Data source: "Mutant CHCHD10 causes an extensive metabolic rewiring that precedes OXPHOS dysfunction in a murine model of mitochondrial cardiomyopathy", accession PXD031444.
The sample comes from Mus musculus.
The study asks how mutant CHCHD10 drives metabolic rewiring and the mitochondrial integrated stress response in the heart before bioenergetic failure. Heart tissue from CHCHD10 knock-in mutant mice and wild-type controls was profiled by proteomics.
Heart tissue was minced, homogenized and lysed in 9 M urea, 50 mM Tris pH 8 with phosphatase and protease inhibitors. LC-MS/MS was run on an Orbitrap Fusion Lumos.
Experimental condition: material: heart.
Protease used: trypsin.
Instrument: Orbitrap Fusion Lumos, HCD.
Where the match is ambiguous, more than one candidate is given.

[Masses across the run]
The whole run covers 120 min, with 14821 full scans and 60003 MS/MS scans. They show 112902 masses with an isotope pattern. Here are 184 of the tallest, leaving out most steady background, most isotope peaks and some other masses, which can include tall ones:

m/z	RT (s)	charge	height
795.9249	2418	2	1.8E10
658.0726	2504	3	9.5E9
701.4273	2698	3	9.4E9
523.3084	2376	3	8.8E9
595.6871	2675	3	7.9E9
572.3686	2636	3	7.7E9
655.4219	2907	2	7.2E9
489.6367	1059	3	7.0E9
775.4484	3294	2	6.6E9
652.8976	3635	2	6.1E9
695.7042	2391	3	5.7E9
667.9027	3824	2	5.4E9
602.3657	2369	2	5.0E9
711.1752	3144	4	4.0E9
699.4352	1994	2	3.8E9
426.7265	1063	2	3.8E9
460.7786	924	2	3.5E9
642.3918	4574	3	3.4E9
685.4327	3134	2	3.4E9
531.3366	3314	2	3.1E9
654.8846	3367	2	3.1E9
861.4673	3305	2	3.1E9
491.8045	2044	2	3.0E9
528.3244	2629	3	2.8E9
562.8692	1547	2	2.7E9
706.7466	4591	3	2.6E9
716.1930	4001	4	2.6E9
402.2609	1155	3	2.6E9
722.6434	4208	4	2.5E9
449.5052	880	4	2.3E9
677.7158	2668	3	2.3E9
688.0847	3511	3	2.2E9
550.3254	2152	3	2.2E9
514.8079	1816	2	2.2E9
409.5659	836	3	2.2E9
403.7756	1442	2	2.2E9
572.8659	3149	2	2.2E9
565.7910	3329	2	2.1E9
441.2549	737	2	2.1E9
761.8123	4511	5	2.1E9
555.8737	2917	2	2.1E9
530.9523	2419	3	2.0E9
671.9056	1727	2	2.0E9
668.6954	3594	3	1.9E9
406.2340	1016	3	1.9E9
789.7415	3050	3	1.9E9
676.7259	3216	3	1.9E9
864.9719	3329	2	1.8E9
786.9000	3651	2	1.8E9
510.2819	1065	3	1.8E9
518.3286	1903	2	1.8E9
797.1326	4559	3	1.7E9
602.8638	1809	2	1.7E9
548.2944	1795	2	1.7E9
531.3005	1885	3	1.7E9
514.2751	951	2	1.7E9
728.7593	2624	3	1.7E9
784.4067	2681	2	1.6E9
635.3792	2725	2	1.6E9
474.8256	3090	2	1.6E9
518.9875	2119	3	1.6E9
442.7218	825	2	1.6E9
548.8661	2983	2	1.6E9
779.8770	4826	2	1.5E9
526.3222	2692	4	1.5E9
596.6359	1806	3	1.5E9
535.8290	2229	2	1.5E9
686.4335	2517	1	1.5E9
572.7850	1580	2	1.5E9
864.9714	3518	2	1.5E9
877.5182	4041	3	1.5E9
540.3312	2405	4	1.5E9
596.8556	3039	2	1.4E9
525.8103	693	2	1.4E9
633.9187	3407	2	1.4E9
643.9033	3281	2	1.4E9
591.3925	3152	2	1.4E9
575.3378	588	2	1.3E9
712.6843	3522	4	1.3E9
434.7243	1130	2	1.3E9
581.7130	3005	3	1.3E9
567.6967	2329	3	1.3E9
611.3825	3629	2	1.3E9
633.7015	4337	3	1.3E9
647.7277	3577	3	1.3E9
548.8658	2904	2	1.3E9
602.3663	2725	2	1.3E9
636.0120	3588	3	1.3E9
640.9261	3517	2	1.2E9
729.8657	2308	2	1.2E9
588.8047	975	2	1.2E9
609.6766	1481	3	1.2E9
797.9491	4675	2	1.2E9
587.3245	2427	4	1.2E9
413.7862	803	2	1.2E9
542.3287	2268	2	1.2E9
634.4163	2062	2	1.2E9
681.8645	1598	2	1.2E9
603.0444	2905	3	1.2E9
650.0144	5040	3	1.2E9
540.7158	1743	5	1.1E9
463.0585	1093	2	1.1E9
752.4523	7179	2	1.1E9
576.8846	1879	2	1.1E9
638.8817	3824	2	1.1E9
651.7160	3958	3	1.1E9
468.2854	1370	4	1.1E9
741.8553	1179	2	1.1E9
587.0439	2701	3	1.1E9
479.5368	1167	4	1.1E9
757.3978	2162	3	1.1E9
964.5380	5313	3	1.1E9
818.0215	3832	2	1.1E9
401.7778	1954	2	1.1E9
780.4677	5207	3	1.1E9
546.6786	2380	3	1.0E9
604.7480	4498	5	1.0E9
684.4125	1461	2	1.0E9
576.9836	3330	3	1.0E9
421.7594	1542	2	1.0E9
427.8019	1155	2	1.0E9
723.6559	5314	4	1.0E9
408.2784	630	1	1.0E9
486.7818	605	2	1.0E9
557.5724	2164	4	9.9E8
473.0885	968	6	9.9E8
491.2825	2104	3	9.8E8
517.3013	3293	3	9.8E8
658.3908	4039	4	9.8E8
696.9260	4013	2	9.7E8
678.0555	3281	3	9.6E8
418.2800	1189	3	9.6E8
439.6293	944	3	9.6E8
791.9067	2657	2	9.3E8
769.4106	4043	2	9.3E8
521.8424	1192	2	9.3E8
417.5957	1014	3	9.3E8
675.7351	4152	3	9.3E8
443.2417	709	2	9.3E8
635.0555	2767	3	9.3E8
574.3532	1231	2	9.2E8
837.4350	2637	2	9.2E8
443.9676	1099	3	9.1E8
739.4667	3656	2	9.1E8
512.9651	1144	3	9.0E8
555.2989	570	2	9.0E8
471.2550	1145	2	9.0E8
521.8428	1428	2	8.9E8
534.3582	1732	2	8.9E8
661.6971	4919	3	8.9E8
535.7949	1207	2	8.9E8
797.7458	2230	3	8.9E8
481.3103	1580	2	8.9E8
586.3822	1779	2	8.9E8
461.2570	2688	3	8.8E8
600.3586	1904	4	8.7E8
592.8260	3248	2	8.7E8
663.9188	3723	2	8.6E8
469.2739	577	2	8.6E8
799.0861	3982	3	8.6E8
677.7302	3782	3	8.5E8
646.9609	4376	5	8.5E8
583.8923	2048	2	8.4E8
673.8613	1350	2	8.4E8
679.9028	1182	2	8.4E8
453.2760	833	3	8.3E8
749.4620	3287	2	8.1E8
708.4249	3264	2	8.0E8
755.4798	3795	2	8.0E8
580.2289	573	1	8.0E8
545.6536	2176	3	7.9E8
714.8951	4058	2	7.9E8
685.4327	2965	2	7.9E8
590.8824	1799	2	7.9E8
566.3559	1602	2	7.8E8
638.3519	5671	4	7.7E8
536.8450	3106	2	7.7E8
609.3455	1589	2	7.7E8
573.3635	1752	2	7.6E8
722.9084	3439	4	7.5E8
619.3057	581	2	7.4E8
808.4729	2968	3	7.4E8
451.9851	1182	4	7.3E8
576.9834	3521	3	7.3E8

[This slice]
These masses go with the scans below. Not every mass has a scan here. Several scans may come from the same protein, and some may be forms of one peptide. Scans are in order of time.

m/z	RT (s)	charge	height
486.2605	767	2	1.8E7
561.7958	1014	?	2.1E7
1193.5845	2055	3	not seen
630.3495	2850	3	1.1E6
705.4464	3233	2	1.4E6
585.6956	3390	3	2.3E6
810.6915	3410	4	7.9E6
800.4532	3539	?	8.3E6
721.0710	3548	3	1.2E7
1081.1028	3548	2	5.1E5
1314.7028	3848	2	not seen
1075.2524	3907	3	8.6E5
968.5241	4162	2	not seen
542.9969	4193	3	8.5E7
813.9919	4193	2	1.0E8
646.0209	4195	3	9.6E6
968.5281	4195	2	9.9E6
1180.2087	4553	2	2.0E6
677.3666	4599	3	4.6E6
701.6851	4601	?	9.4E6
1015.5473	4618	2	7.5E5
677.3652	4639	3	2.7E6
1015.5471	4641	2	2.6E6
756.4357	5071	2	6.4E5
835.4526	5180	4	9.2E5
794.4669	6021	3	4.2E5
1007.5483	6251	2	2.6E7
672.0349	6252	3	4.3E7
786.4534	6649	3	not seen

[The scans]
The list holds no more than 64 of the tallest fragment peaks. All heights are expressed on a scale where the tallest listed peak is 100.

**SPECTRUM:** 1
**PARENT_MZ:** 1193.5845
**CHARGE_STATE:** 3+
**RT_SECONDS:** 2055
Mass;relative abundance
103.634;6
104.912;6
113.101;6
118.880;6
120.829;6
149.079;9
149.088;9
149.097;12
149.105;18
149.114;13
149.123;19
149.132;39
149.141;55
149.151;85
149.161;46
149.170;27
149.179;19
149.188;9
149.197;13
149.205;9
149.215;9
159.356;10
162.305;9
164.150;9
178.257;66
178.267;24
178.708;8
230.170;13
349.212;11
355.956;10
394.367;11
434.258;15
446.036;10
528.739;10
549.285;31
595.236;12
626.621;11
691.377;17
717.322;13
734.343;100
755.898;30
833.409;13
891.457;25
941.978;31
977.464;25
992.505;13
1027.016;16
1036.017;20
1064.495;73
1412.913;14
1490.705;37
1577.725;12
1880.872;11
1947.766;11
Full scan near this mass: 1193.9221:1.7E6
Assigned peaks:
734.343	y8
833.409	y9 +V
977.464	y11 +GS
1064.495	y12 +S
1490.705	y16
1577.725	y17 +S
1880.872	y20 +TTT
434.258	b1 +(tmtpro)-E
549.285	b2 +D
691.377	b7++
755.898	b8++ +E
717.322	y8-NH3
891.457	b11-H2O++
941.978	b12-H2O++
992.505	b13-H2O++
1036.017	b14-H2O++
ID: (tmtpro)-EDK(tmtpro)SPSEESTTTTSPESISGSVPSSGSSGR, 90%

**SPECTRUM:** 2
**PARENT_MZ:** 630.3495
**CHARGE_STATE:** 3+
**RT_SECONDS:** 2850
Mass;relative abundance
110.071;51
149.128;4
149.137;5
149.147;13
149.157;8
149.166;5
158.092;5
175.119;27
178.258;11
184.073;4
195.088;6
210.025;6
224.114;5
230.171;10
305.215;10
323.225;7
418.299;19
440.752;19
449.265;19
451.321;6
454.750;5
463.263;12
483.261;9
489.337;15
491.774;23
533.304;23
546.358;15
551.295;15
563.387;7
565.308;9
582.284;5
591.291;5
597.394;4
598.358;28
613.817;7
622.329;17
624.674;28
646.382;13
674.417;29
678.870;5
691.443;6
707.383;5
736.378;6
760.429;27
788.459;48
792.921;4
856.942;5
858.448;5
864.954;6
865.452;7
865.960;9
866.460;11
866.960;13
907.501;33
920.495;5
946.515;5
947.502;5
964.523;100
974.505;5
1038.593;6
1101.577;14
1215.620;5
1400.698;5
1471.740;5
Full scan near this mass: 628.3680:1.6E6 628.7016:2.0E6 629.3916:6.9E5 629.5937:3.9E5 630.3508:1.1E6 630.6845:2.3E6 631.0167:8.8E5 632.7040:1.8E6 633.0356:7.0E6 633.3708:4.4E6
Assigned peaks:
175.119	y1 +R
533.304	y5
760.429	y7 +NL
907.501	y8 +F
964.523	y9 +G
1101.577	y10 +H
551.295	y10++
1215.620	y11 +N
1400.698	y13 +GQ
1471.740	y14 +A
736.378	y14++
418.299	b1 +(tmtpro)-L
489.337	b2 +A
546.358	b3 +G
674.417	b4 +Q
788.459	b5 +N
463.263	b6++ +H
491.774	b7++ +G
565.308	b8++ +F
622.329	b9++ +N
678.870	b10++ +L
707.383	b11++ +G
158.092	y1-NH3
946.515	y9-H2O
947.502	y9-NH3
454.750	b6-NH3++
483.261	b7-NH3++
613.817	b9-NH3++
624.674	p-NH3+++
195.088	internal HG
110.071	imm(H)
305.215	whole tag
ID: (tmtpro)-LAGQNHGFNLGTTVR, 99%

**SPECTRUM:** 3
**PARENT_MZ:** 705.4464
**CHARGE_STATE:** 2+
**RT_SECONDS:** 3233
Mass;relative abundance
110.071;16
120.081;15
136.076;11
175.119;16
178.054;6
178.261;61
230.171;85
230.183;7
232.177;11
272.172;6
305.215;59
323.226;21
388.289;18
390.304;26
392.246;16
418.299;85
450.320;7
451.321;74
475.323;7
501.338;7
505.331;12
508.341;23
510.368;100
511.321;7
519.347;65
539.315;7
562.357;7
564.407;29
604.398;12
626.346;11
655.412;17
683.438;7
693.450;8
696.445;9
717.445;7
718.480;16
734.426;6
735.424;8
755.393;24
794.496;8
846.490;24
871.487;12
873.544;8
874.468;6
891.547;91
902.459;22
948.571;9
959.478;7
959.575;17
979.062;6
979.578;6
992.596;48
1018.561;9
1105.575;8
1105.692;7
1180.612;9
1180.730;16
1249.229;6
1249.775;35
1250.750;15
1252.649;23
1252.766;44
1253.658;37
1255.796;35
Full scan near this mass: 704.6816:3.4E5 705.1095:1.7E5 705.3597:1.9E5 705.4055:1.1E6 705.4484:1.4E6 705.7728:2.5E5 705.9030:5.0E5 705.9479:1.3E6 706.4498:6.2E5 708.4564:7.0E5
Assigned peaks:
451.321	y1 +K(tmtpro)
564.407	y2 +L
693.450	y3 +E
794.496	y4 +T
891.547	y5 +P
992.596	y6 +T
418.299	b1 +(tmtpro)-L
519.347	b2 +T
717.445	b4 +PT
846.490	b5 +E
959.575	b6 +L
873.544	y5-H2O
501.338	b2-H2O
390.304	a1
696.445	p-H2O++
305.215	whole tag
ID: (tmtpro)-LTPTELK(tmtpro), 99%

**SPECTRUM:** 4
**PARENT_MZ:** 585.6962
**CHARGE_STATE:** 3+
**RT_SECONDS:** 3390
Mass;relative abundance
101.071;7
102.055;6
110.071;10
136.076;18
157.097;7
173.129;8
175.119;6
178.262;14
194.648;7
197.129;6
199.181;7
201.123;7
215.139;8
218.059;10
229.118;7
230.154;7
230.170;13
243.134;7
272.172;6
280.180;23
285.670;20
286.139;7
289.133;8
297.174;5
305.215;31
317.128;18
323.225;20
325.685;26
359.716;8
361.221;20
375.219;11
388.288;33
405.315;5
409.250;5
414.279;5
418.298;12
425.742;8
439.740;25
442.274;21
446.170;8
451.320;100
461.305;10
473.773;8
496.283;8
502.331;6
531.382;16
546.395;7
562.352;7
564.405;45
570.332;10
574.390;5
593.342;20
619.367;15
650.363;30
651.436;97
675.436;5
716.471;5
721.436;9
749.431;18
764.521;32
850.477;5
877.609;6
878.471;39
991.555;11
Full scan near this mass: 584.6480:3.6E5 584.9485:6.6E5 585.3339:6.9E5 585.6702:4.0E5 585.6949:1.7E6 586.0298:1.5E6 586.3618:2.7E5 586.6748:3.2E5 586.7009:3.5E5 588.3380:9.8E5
Assigned peaks:
451.320	y1 +K(tmtpro)
564.405	y2 +L
651.436	y3 +S
764.521	y4 +I
877.609	y5 +I
593.342	b2 +K(tmtpro)C(cam)
297.174	b2++
650.363	b3 +G
325.685	b3++
749.431	b4 +V
375.219	b4++
878.471	b5 +E
439.740	b5++
991.555	b6 +I
496.283	b6++
546.395	y2-H2O
405.315	a1
721.436	a4
850.477	a5
157.097	internal GV
173.129	internal IS-CO
201.123	internal IS
215.139	internal EI-CO
218.059	internal C(cam)G
229.118	internal VE
243.134	internal EI
286.139	internal GVE
317.128	internal C(cam)GV
446.170	internal C(cam)GVE
102.055	imm(E)
305.215	whole tag
ID: K(tmtpro)C(cam)GVEIISLK(tmtpro), 90% / (tmtpro)-KC(cam)GVEIISLK(tmtpro), 5%

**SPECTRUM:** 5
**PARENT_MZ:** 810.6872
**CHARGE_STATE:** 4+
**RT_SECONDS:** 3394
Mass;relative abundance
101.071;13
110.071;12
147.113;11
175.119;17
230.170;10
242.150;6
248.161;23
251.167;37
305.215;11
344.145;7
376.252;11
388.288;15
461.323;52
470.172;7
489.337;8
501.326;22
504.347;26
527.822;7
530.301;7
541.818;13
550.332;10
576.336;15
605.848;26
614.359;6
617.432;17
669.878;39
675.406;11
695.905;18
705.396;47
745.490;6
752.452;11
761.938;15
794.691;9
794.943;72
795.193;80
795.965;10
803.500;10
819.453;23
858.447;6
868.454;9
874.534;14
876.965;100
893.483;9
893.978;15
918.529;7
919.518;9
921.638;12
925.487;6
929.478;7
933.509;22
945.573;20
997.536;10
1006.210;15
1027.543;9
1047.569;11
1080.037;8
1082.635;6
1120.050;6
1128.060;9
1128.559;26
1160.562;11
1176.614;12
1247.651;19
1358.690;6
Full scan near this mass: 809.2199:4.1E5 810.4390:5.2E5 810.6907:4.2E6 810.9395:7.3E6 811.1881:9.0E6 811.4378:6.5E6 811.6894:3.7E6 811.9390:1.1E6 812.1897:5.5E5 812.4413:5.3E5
Assigned peaks:
175.119	y1 +R
501.326	y4 +GIR
251.167	y4++
530.301	y10++
376.252	b1 +(tmtpro)-A
489.337	b2 +L
921.638	b3 +K(tmtpro)
461.323	b3++
695.905	b7++
752.452	b8++ +L
795.965	b9++ +S
933.509	b11++ +M(ox)Q
858.447	y8-NH3
929.478	y9-NH3
794.691	p-CH4SO++++
242.150	internal IAG
470.172	internal PPC(cam)D
101.071	imm(Q)
305.215	whole tag
ID: (tmtpro)-ALK(tmtpro)PPC(cam)DLSM(ox)QSVEIAGTTDGIRR, 90%

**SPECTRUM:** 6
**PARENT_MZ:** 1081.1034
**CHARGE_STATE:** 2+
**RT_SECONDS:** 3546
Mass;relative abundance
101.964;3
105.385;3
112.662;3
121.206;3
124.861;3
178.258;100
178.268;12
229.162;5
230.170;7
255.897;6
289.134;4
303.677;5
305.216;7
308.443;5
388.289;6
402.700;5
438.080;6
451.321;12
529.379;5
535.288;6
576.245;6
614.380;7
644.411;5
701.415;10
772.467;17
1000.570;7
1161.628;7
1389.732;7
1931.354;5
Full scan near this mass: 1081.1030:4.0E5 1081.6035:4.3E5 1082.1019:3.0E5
Assigned peaks:
451.321	y1 +K(tmtpro)
614.380	y2 +Y
701.415	y3 +S
1000.570	y5 +WI
1389.732	y8 +PYE
644.411	b3 +K(tmtpro)PN
772.467	b4 +Q
1161.628	b7 +PYE
576.245	internal PYEW
305.216	whole tag
ID: K(tmtpro)PNQPYEWISYK(tmtpro), 75% / (tmtpro)-KPNQPYEWISYK(tmtpro), 20%

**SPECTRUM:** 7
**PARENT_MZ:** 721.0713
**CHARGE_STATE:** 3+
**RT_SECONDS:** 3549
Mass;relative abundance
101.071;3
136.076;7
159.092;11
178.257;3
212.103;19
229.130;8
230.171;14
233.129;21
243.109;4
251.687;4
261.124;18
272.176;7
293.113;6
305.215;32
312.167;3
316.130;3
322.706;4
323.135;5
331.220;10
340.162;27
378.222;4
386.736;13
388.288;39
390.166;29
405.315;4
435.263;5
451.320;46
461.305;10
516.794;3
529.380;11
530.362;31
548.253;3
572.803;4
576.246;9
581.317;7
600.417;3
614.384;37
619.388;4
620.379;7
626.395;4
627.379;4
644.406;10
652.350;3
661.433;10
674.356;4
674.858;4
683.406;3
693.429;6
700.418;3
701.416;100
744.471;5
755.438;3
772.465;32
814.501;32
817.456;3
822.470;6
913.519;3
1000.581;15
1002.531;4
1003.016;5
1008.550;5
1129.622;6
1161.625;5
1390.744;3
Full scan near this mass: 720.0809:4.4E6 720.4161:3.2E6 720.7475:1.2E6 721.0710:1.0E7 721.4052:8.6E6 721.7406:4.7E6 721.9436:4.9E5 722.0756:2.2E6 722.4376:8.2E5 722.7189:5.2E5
Assigned peaks:
451.320	y1 +K(tmtpro)
614.384	y2 +Y
701.416	y3 +S
814.501	y4 +I
1000.581	y5 +W
1129.622	y6 +E
530.362	b2 +K(tmtpro)P
644.406	b3 +N
322.706	b3++
772.465	b4 +Q
386.736	b4++
435.263	b5++ +P
516.794	b6++ +Y
1161.625	b7 +E
581.317	b7++
674.356	b8++ +W
683.406	y3-H2O
626.395	b3-H2O
627.379	b3-NH3
755.438	b4-NH3
378.222	b4-NH3++
572.803	b7-NH3++
405.315	a1
744.471	a4
212.103	internal PN
233.129	internal PY-CO
243.109	internal NQ
261.124	internal PY
293.113	internal YE
316.130	internal EW
340.162	internal PNQ
390.166	internal PYE
576.246	internal PYEW
101.071	imm(Q)
136.076	imm(Y)
159.092	imm(W)
305.215	whole tag
674.858	b8++ isotope
ID: K(tmtpro)PNQPYEWISYK(tmtpro), 75% / (tmtpro)-KPNQPYEWISYK(tmtpro), 25%

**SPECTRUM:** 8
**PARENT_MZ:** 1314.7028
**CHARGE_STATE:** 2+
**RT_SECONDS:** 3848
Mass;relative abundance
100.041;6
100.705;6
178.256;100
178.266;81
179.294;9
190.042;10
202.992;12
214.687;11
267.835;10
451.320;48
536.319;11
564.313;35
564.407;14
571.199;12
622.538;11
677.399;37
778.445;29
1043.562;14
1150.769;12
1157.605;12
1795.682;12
Assigned peaks:
451.320	y1 +K(tmtpro)
564.407	y2 +I
564.313	b3 +(tmtpro)-GAM
677.399	b4 +I
778.445	b5 +T
1043.562	b7 +HQ
1157.605	b8 +N
536.319	a3
ID: (tmtpro)-GAMITHQNIINDC(cam)SGFIK(tmtpro) via the M+1 peak, 90%

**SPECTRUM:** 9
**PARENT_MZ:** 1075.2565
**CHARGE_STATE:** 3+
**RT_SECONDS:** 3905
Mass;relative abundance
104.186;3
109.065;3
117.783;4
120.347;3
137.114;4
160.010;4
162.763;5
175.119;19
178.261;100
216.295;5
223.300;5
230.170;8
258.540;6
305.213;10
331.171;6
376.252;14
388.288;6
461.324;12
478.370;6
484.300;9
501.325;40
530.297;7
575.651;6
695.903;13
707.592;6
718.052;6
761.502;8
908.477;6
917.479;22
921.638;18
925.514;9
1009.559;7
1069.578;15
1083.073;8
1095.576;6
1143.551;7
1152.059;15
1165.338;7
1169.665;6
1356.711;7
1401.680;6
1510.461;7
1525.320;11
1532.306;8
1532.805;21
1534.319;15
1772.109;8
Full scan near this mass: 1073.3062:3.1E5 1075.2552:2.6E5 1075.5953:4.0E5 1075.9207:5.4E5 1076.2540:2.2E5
Against scan 5, the neutral mass is about 15.97 Da lighter. Shared peaks include scan 5's b1, b3, b3++, b7++, y1, y4 and y10++. Moved by the same mass, divided by the ion's charge: scan 5's b11++ to 925.514.
Assigned peaks:
175.119	y1 +R
501.325	y4 +GIR
530.297	y10++
917.479	y17++
1152.059	y21++
376.252	b1 +(tmtpro)-A
921.638	b3 +LK(tmtpro)
461.324	b3++
695.903	b7++
925.514	b11++
1083.073	b14++ +SVE
1525.320	b23++
484.300	y4-NH3
1356.711	y13-H2O
908.477	y17-H2O++
1143.551	y21-NH3++
1009.559	b13-H2O++
1069.578	p-NH3+++
305.213	whole tag
ID: (tmtpro)-ALK(tmtpro)PPC(cam)DLSMQSVEIAGTTDGIRR, 90%

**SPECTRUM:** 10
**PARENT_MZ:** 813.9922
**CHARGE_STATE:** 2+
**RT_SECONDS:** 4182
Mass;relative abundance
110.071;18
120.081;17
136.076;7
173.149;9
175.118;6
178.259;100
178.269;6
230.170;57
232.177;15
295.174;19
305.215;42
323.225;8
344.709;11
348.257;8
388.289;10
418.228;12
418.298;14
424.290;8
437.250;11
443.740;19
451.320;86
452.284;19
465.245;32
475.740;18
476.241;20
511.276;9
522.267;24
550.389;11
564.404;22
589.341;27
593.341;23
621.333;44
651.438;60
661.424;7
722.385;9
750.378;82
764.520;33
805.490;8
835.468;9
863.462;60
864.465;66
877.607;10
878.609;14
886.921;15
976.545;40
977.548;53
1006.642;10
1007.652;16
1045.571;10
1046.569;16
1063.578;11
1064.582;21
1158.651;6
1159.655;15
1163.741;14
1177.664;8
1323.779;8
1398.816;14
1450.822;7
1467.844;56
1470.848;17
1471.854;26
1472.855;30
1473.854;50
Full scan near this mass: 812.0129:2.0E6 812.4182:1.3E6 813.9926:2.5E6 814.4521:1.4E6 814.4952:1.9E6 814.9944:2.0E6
Compared with scan 4, the neutral mass is about 128.10 Da lighter. The peaks in common include that scan's y1, y2, y3, y4 and y5. Moved by the same mass: scan 4's b2 to 465.245 (b1 here), b3 to 522.267 (b2 here), b4 to 621.333 (b3 here), b5 to 750.378 (b4 here), b6 to 863.462 (b5 here).
Assigned peaks:
451.320	y1 +K(tmtpro)
564.404	y2 +L
651.438	y3 +S
764.520	y4 +I
877.607	y5 +I
1006.642	y6 +E
465.245	b1 +(tmtpro)-C(cam)
522.267	b2 +G
621.333	b3 +V
750.378	b4 +E
863.462	b5 +I
976.545	b6 +I
1063.578	b7 +S
1045.571	b7-H2O
1158.651	b8-H2O
437.250	a1
593.341	a3
722.385	a4
835.468	a5
305.215	whole tag
864.465	b5 isotope
ID: (tmtpro)-C(cam)GVEIISLK(tmtpro), 99%

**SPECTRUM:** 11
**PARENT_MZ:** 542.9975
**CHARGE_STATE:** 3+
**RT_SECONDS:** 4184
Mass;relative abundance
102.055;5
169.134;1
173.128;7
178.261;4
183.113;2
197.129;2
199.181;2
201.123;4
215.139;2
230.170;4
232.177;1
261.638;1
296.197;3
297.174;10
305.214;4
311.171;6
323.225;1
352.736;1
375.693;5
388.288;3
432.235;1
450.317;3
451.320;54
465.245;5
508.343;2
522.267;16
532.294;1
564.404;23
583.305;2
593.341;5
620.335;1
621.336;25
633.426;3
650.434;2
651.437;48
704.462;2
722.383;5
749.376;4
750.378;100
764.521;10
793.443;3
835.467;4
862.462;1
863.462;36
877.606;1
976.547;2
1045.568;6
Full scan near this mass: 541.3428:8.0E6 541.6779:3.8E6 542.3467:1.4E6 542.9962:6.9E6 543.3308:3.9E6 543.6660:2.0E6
The same neutral mass as scan 10, in a different charge state and at about the same time. Recurring here: scan 10's b4, b5, b6, y1, y2, y3, y4 and y5.
Assigned peaks:
451.320	y1 +K(tmtpro)
564.404	y2 +L
651.437	y3 +S
764.521	y4 +I
877.606	y5 +I
465.245	b1 +(tmtpro)-C(cam)
522.267	b2 +G
621.336	b3 +V
750.378	b4 +E
863.462	b5 +I
976.547	b6 +I
633.426	y3-H2O
1045.568	b7-H2O
593.341	a3
722.383	a4
835.467	a5
173.128	internal IS-CO
183.113	internal IS-H2O
201.123	internal IS
102.055	imm(E)
305.214	whole tag
ID: (tmtpro)-C(cam)GVEIISLK(tmtpro), 99%

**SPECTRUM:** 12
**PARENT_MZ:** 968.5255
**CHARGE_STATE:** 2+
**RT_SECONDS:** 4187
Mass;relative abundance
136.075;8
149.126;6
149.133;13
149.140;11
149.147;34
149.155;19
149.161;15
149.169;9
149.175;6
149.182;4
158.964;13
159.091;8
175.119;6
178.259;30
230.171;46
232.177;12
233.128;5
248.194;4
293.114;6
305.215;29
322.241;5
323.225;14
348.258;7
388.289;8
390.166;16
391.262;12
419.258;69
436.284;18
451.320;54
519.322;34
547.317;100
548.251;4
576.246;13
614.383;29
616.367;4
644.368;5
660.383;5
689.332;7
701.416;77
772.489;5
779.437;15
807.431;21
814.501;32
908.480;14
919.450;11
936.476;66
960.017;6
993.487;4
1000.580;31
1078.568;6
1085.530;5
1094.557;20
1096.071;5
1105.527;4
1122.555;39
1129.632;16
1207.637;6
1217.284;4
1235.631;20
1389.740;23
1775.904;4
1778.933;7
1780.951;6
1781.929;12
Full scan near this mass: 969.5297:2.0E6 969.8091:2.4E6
Assigned peaks:
451.320	y1 +K(tmtpro)
614.383	y2 +Y
701.416	y3 +S
814.501	y4 +I
1000.580	y5 +W
1129.632	y6 +E
1389.740	y8 +PY
419.258	b1 +(tmtpro)-N
547.317	b2 +Q
644.368	b3 +P
807.431	b4 +Y
936.476	b5 +E
1122.555	b6 +W
1235.631	b7 +I
919.450	b5-NH3
1105.527	b6-NH3
391.262	a1
519.322	a2
779.437	a4
908.480	a5
1094.557	a6
1207.637	a7
960.017	p-NH3++
293.114	internal YE
390.166	internal PYE
576.246	internal PYEW
689.332	internal PYEWI
136.075	imm(Y)
159.091	imm(W)
305.215	whole tag
ID: (tmtpro)-NQPYEWISYK(tmtpro), 99%

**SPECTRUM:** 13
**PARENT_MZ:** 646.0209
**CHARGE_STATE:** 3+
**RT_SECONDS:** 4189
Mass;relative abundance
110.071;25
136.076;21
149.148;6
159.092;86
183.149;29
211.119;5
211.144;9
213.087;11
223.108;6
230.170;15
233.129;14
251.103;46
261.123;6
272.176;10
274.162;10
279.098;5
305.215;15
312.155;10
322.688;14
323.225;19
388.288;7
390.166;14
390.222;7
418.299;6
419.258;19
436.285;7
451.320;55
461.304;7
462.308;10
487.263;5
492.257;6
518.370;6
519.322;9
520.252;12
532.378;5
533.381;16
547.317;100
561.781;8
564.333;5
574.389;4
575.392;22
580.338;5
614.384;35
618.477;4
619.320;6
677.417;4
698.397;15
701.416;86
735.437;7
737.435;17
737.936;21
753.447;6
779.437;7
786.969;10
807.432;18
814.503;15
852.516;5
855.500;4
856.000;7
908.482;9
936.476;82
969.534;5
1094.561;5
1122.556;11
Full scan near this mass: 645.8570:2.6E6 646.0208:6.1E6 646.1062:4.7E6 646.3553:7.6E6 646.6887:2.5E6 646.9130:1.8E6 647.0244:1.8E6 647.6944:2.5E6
Same neutral mass as scan 12, at another charge and at about the same time. Recurring here: that scan's b2, b4, b5, b6, y1, y2, y3 and y4.
Assigned peaks:
451.320	y1 +K(tmtpro)
614.384	y2 +Y
701.416	y3 +S
814.503	y4 +I
419.258	b1 +(tmtpro)-N
547.317	b2 +Q
807.432	b4 +PY
936.476	b5 +E
1122.556	b6 +W
519.322	a2
779.437	a4
908.482	a5
1094.561	a6
223.108	internal SY-CO
233.129	internal PY-CO
251.103	internal SY
261.123	internal PY
390.166	internal PYE
136.076	imm(Y)
159.092	imm(W)
305.215	whole tag
ID: (tmtpro)-NQPYEWISYK(tmtpro), 99%

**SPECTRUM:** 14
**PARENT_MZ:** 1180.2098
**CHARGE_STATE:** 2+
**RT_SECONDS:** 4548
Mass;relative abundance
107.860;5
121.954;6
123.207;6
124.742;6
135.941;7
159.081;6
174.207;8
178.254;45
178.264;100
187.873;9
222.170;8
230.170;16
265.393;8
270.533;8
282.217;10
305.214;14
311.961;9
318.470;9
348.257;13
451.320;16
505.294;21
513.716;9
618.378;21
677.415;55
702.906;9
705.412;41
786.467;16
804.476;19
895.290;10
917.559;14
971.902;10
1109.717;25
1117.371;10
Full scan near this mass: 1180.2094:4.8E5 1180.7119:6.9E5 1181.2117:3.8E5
Assigned peaks:
451.320	y1 +K(tmtpro)
677.415	y3 +PE
1109.717	y4 +K(tmtpro)
505.294	b2 +(tmtpro)-AE
618.378	b3 +L
705.412	b4 +S
804.476	b5 +V
917.559	b6 +I
786.467	b5-H2O
348.257	a1
305.214	whole tag
ID: (tmtpro)-AELSVIFADK(tmtpro)PEK(tmtpro), 99%

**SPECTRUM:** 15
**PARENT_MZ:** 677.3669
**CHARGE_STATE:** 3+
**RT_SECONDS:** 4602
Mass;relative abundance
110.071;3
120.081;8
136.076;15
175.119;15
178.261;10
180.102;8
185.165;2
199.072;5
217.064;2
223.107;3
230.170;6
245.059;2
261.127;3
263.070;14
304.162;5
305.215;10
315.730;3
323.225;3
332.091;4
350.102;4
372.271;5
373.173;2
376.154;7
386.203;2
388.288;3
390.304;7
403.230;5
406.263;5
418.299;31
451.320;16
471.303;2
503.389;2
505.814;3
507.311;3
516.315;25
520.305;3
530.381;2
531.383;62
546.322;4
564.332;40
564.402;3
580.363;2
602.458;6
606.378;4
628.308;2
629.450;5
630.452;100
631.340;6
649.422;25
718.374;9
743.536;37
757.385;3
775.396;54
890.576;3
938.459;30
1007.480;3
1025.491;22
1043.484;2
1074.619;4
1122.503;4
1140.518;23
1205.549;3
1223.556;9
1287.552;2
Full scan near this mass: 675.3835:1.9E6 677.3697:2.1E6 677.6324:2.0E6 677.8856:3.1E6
Assigned peaks:
175.119	y1 +R
304.162	y2 +E
403.230	y3 +V
516.315	y4 +L
631.340	y5 +D
718.374	y6 +S
775.396	y7 +G
938.459	y8 +Y
1025.491	y9 +S
1140.518	y10 +D
1287.552	y11 +M(ox)
418.299	b1 +(tmtpro)-I
531.383	b2 +I
630.452	b3 +V
743.536	b4 +I
890.576	b5 +M(ox)
386.203	y3-NH3
757.385	y7-H2O
1007.480	y9-H2O
1122.503	y10-H2O
1223.556	y11-CH4SO
1074.619	b7-H2O
390.304	a1
503.389	a2
602.458	a3
261.127	internal IM(ox)
263.070	internal M(ox)D
332.091	internal M(ox)DS-H2O
350.102	internal M(ox)DS
373.173	internal GSDL
376.154	internal IM(ox)D
136.076	imm(Y)
305.215	whole tag
ID: (tmtpro)-IIVIM(ox)DSYGSDLVER, 99%

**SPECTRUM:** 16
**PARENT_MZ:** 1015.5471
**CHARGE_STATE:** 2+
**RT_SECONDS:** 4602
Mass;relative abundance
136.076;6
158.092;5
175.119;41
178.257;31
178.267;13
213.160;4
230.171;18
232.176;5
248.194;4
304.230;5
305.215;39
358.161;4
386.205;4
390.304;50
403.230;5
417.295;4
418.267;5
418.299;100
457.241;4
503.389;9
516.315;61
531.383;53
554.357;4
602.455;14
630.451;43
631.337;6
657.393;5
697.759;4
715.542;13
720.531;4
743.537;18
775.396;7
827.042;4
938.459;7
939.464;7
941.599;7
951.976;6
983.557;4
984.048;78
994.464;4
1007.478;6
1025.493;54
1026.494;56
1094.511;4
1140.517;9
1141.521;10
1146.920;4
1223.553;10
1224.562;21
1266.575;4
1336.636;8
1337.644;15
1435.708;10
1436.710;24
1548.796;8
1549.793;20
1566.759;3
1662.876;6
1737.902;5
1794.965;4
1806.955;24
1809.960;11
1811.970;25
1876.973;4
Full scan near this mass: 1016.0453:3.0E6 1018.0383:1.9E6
The same neutral mass as scan 15, in a different charge state and at about the same time. Shared peaks include scan 15's y1, y3, y4, y5, y7, y8, y9 and y10.
Assigned peaks:
175.119	y1 +R
403.230	y3 +VE
516.315	y4 +L
631.337	y5 +D
775.396	y7 +GS
938.459	y8 +Y
1025.493	y9 +S
1140.517	y10 +D
418.299	b1 +(tmtpro)-I
531.383	b2 +I
630.451	b3 +V
743.537	b4 +I
158.092	y1-NH3
386.205	y3-NH3
1007.478	y9-H2O
1223.553	y11-CH4SO
1336.636	y12-CH4SO
1435.708	y13-CH4SO
1548.796	y14-CH4SO
941.599	b6-CH4SO
390.304	a1
503.389	a2
602.455	a3
715.542	a4
213.160	internal IV
136.076	imm(Y)
305.215	whole tag
939.464	y8 isotope
1026.494	y9 isotope
1141.521	y10 isotope
ID: (tmtpro)-IIVIM(ox)DSYGSDLVER, 99%

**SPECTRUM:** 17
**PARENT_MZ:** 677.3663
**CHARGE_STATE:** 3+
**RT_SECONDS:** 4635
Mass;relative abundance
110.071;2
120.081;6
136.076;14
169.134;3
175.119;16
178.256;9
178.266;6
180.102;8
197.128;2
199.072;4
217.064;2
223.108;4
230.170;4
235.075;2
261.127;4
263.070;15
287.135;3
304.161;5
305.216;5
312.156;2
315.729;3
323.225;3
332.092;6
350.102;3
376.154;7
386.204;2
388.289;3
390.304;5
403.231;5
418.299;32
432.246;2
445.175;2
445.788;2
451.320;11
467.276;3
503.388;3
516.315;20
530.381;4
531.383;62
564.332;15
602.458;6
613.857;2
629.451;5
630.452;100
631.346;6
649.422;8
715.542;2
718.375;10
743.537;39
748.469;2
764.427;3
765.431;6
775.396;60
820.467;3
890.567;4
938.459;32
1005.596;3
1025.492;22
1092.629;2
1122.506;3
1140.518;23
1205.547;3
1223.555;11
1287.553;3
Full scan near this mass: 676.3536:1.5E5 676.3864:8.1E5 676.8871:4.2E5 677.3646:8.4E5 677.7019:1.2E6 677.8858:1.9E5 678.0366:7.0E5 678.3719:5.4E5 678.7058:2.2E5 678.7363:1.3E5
Same precursor as scan 15. Shared peaks include that scan's y4, y5, y6, y7, y8, y9, y10 and y11.
Assigned peaks:
175.119	y1 +R
304.161	y2 +E
403.231	y3 +V
516.315	y4 +L
631.346	y5 +D
718.375	y6 +S
775.396	y7 +G
938.459	y8 +Y
1025.492	y9 +S
1140.518	y10 +D
1287.553	y11 +M(ox)
418.299	b1 +(tmtpro)-I
531.383	b2 +I
630.452	b3 +V
743.537	b4 +I
890.567	b5 +M(ox)
1005.596	b6 +D
1092.629	b7 +S
287.135	y2-NH3
386.204	y3-NH3
1122.506	y10-H2O
1223.555	y11-CH4SO
390.304	a1
503.388	a2
602.458	a3
715.542	a4
235.075	internal M(ox)D-CO
261.127	internal IM(ox)
263.070	internal M(ox)D
332.092	internal M(ox)DS-H2O
350.102	internal M(ox)DS
376.154	internal IM(ox)D
136.076	imm(Y)
305.216	whole tag
ID: (tmtpro)-IIVIM(ox)DSYGSDLVER, 99%

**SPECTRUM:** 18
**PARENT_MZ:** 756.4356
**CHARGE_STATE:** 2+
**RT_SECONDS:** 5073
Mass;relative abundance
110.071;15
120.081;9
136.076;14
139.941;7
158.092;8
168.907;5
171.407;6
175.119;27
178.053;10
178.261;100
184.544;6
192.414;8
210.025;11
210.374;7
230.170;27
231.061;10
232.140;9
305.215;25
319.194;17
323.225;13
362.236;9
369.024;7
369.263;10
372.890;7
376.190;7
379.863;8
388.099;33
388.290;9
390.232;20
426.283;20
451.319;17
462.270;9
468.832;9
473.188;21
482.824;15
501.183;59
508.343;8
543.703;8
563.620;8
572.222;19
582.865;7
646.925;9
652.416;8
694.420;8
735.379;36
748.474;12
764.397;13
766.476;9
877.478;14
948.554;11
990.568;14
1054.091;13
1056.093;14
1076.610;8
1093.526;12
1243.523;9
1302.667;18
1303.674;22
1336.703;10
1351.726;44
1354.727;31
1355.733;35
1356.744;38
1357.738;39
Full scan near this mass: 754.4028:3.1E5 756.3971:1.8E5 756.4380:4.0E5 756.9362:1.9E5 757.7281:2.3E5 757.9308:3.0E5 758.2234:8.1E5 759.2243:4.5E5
Assigned peaks:
175.119	y1 +R
748.474	y6
948.554	y8 +AE
1076.610	y9 +Q
764.397	b4
877.478	b5 +L
990.568	b6 +L
158.092	y1-NH3
136.076	imm(Y)
305.215	whole tag
ID: (tmtpro)-MQAELLYALR, 90%

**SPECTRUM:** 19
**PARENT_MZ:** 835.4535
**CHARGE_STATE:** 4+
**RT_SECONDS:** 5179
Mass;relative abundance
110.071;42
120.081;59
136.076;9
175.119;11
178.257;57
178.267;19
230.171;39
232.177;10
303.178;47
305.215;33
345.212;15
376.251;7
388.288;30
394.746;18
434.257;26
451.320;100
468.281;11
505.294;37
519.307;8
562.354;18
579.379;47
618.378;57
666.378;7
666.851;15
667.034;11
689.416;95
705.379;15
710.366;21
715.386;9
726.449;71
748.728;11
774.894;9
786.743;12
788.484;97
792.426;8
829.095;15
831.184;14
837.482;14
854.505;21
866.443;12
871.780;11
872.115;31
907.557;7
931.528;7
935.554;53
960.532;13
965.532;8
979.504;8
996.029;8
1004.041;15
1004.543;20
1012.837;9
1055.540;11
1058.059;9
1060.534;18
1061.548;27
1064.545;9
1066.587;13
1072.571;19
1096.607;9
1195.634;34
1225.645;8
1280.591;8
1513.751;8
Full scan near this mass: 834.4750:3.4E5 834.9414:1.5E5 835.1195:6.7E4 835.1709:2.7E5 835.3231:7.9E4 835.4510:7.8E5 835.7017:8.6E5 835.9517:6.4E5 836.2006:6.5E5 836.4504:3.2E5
Assigned peaks:
451.320	y1 +K(tmtpro)
579.379	y2 +Q
726.449	y3 +F
854.505	y4 +Q
1096.607	y6 +NQ
1225.645	y7 +E
960.532	y10++ +FK(tmtpro)D
1004.041	y11++ +S
1072.571	y12++ +H
715.386	y12+++
434.257	b1 +(tmtpro)-E
505.294	b2 +A
618.378	b3 +I
689.416	b4 +A
788.484	b5 +V
935.554	b6 +F
1066.587	b7 +M
1195.634	b8 +E
666.851	b9++ +H
710.366	b10++ +S
667.034	b12+++ +FK(tmtpro)
705.379	b13+++ +D
829.095	b16+++ +ENQ
871.780	b17+++ +Q
562.354	y2-NH3
837.482	y4-NH3
965.532	y5-NH3
774.894	b11-H2O++
907.557	a6
831.184	p-NH3++++
110.071	imm(H)
120.081	imm(F)
305.215	whole tag
872.115	b17+++ isotope
1004.543	y11++ isotope
ID: (tmtpro)-EAIAVFMEHSFK(tmtpro)DENQQFQK(tmtpro), 90%

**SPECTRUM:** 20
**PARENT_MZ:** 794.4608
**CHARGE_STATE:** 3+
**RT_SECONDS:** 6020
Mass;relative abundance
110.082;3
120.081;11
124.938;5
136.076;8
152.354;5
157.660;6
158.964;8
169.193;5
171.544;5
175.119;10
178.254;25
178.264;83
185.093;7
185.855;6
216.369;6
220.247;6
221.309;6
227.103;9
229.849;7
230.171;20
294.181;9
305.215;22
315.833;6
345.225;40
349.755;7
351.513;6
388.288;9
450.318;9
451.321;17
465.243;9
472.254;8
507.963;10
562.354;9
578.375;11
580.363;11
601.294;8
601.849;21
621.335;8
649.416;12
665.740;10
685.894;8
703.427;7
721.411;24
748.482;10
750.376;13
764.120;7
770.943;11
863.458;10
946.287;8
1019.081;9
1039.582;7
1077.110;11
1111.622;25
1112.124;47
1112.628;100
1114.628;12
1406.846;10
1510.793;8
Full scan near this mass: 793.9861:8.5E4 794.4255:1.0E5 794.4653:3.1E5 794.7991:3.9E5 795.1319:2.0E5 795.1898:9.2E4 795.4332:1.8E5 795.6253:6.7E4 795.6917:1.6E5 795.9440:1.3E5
Relative to scan 11, this peptide measures about 754.39 Da heavier. Shared peaks include that scan's b1, b3, b4 and b5.
Assigned peaks:
175.119	y1 +R
345.225	y3 +LG
703.427	y10++
465.243	b1 +(tmtpro)-C(cam)
621.335	b3 +GV
750.376	b4 +E
863.458	b5 +I
1019.081	b13++
305.215	whole tag
ID: (tmtpro)-C(cam)GVEIISLK(tmtpro)ALEDLGR, 90%

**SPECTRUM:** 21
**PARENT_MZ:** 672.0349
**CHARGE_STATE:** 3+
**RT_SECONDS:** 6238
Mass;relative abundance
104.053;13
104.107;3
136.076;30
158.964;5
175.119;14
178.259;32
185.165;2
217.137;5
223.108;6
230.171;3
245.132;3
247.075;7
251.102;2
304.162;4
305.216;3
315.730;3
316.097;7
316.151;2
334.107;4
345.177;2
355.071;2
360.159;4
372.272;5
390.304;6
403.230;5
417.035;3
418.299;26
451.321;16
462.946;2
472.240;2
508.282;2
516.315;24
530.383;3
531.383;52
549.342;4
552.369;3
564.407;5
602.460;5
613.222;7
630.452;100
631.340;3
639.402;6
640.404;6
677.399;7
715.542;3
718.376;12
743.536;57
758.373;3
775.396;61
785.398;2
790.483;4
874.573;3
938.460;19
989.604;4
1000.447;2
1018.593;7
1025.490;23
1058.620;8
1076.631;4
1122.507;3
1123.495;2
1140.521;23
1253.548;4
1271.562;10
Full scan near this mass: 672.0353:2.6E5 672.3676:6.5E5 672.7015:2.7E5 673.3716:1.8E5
Relative to scan 17, the neutral mass is about 15.99 Da lighter. Recurring here: scan 17's y3, y4, y5, y6, y7, y8, y9 and y10. Shifted by that mass: scan 17's b5 to 874.573, b6 to 989.604, b7 to 1076.631, y11 to 1271.562.
Assigned peaks:
175.119	y1 +R
304.162	y2 +E
403.230	y3 +V
516.315	y4 +L
631.340	y5 +D
718.376	y6 +S
775.396	y7 +G
938.460	y8 +Y
1025.490	y9 +S
1140.521	y10 +D
1271.562	y11 +M
418.299	b1 +(tmtpro)-I
531.383	b2 +I
630.452	b3 +V
743.536	b4 +I
874.573	b5 +M
989.604	b6 +D
1076.631	b7 +S
758.373	y7-NH3
1122.507	y10-H2O
1123.495	y10-NH3
1253.548	y11-H2O
1058.620	b7-H2O
390.304	a1
602.460	a3
715.542	a4
217.137	internal IM-CO
223.108	internal SY-CO
245.132	internal IM
247.075	internal MD
251.102	internal SY
316.097	internal MDS-H2O
316.151	internal SDL
334.107	internal MDS
360.159	internal IMD
104.053	imm(M)
136.076	imm(Y)
305.216	whole tag
ID: (tmtpro)-IIVIMDSYGSDLVER, 99%

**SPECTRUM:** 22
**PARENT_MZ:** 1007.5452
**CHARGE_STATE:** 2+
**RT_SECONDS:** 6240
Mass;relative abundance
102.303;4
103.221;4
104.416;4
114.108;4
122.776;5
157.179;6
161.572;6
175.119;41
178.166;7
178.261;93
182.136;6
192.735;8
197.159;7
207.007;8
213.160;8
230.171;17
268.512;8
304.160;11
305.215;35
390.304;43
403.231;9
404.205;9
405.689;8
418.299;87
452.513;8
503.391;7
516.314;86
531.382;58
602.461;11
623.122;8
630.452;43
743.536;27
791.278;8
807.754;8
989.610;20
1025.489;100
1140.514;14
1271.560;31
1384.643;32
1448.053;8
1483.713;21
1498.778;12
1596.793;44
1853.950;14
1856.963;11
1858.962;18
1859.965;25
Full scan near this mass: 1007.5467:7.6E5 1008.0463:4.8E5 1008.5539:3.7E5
The same neutral mass as scan 21, at another charge and at about the same time. The peaks in common include scan 21's b6, y1, y2, y3, y4, y9, y10 and y11.
Assigned peaks:
175.119	y1 +R
304.160	y2 +E
403.231	y3 +V
516.314	y4 +L
1025.489	y9
1140.514	y10 +D
1271.560	y11 +M
1384.643	y12 +I
1483.713	y13 +V
1596.793	y14 +I
418.299	b1 +(tmtpro)-I
531.382	b2 +I
630.452	b3 +V
743.536	b4 +I
989.610	b6 +MD
1498.778	b11
390.304	a1
503.391	a2
602.461	a3
213.160	internal IV
305.215	whole tag
ID: (tmtpro)-IIVIMDSYGSDLVER, 99%

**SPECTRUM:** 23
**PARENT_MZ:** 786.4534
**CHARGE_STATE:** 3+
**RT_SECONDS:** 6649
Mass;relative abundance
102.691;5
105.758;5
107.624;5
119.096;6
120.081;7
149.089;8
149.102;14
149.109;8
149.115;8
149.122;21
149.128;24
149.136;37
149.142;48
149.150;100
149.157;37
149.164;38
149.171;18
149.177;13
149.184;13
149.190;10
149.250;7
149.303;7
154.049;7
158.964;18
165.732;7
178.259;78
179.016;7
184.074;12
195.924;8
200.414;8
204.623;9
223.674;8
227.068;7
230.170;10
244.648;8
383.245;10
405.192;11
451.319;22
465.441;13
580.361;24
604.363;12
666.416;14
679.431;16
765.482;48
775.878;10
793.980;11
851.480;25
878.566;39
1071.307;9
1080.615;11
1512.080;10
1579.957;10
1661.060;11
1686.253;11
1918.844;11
Assigned peaks:
451.319	y1 +K(tmtpro)
580.361	y2 +E
679.431	y3 +V
851.480	y5 +GD
666.416	b3 +(tmtpro)-FTL
765.482	b4 +V
878.566	b5 +L
120.081	imm(F)
ID: (tmtpro)-FTLVLLDTEGLGDVEK(tmtpro), 90%

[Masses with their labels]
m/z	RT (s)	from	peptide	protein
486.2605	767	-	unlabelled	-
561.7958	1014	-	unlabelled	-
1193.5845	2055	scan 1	(tmtpro)-EDK(tmtpro)SPSEESTTTTSPESISGSVPSSGSSGR	Rad23a
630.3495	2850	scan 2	(tmtpro)-LAGQNHGFNLGTTVR	Gbp7
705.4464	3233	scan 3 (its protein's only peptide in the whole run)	(tmtpro)-LTPTELK(tmtpro)	Papss1 (rests on one peptide)
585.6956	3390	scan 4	K(tmtpro)C(cam)GVEIISLK(tmtpro) (site uncertain)	Acsl1
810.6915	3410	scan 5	(tmtpro)-ALK(tmtpro)PPC(cam)DLSM(ox)QSVEIAGTTDGIRR	Acsl1
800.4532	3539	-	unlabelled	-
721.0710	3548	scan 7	K(tmtpro)PNQPYEWISYK(tmtpro) (site uncertain)	Acsl1
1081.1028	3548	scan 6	K(tmtpro)PNQPYEWISYK(tmtpro) (site uncertain)	Acsl1
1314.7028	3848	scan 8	(tmtpro)-GAMITHQNIINDC(cam)SGFIK(tmtpro) via the M+1 peak	Acsl1
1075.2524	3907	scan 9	(tmtpro)-ALK(tmtpro)PPC(cam)DLSMQSVEIAGTTDGIRR	Acsl1
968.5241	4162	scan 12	(tmtpro)-NQPYEWISYK(tmtpro)	Acsl1
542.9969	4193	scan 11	(tmtpro)-C(cam)GVEIISLK(tmtpro)	Acsl1
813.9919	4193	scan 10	(tmtpro)-C(cam)GVEIISLK(tmtpro)	Acsl1
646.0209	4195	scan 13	(tmtpro)-NQPYEWISYK(tmtpro)	Acsl1
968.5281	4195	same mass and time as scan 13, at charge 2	(tmtpro)-NQPYEWISYK(tmtpro)	Acsl1
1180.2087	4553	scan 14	(tmtpro)-AELSVIFADK(tmtpro)PEK(tmtpro)	Acsl1
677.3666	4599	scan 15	(tmtpro)-IIVIM(ox)DSYGSDLVER	Acsl1
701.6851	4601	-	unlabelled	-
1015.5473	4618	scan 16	(tmtpro)-IIVIM(ox)DSYGSDLVER	Acsl1
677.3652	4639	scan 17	(tmtpro)-IIVIM(ox)DSYGSDLVER	Acsl1
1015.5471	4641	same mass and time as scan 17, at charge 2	(tmtpro)-IIVIM(ox)DSYGSDLVER	Acsl1
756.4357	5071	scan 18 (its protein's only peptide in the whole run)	(tmtpro)-MQAELLYALR	Sesn1 (or a close relative) (rests on one peptide)
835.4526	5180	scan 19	(tmtpro)-EAIAVFMEHSFK(tmtpro)DENQQFQK(tmtpro)	Gbp7
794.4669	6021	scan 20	(tmtpro)-C(cam)GVEIISLK(tmtpro)ALEDLGR	Acsl1
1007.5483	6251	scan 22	(tmtpro)-IIVIMDSYGSDLVER	Acsl1
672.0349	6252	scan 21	(tmtpro)-IIVIMDSYGSDLVER	Acsl1
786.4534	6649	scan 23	(tmtpro)-FTLVLLDTEGLGDVEK(tmtpro)	Gbp7

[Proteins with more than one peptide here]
- Scans 2, 19 and 23: 3 peptides of Guanylate-binding protein 7 (Gbp7, Q91Z40). These scans cover residues 58-72, 91-106 and 362-381 of its 638 residues.
- Scans 4, 5, 6, 7, 8, 9, 10, 11, 12, 13, 14, 15, 16, 17, 20, 21 and 22: 9 peptides of Long-chain-fatty-acid--CoA ligase 1 (Acsl1, P41216). These scans cover residues 50-73, 114-125, 194-206, 224-238, 241-257 and 286-303 of its 699 residues.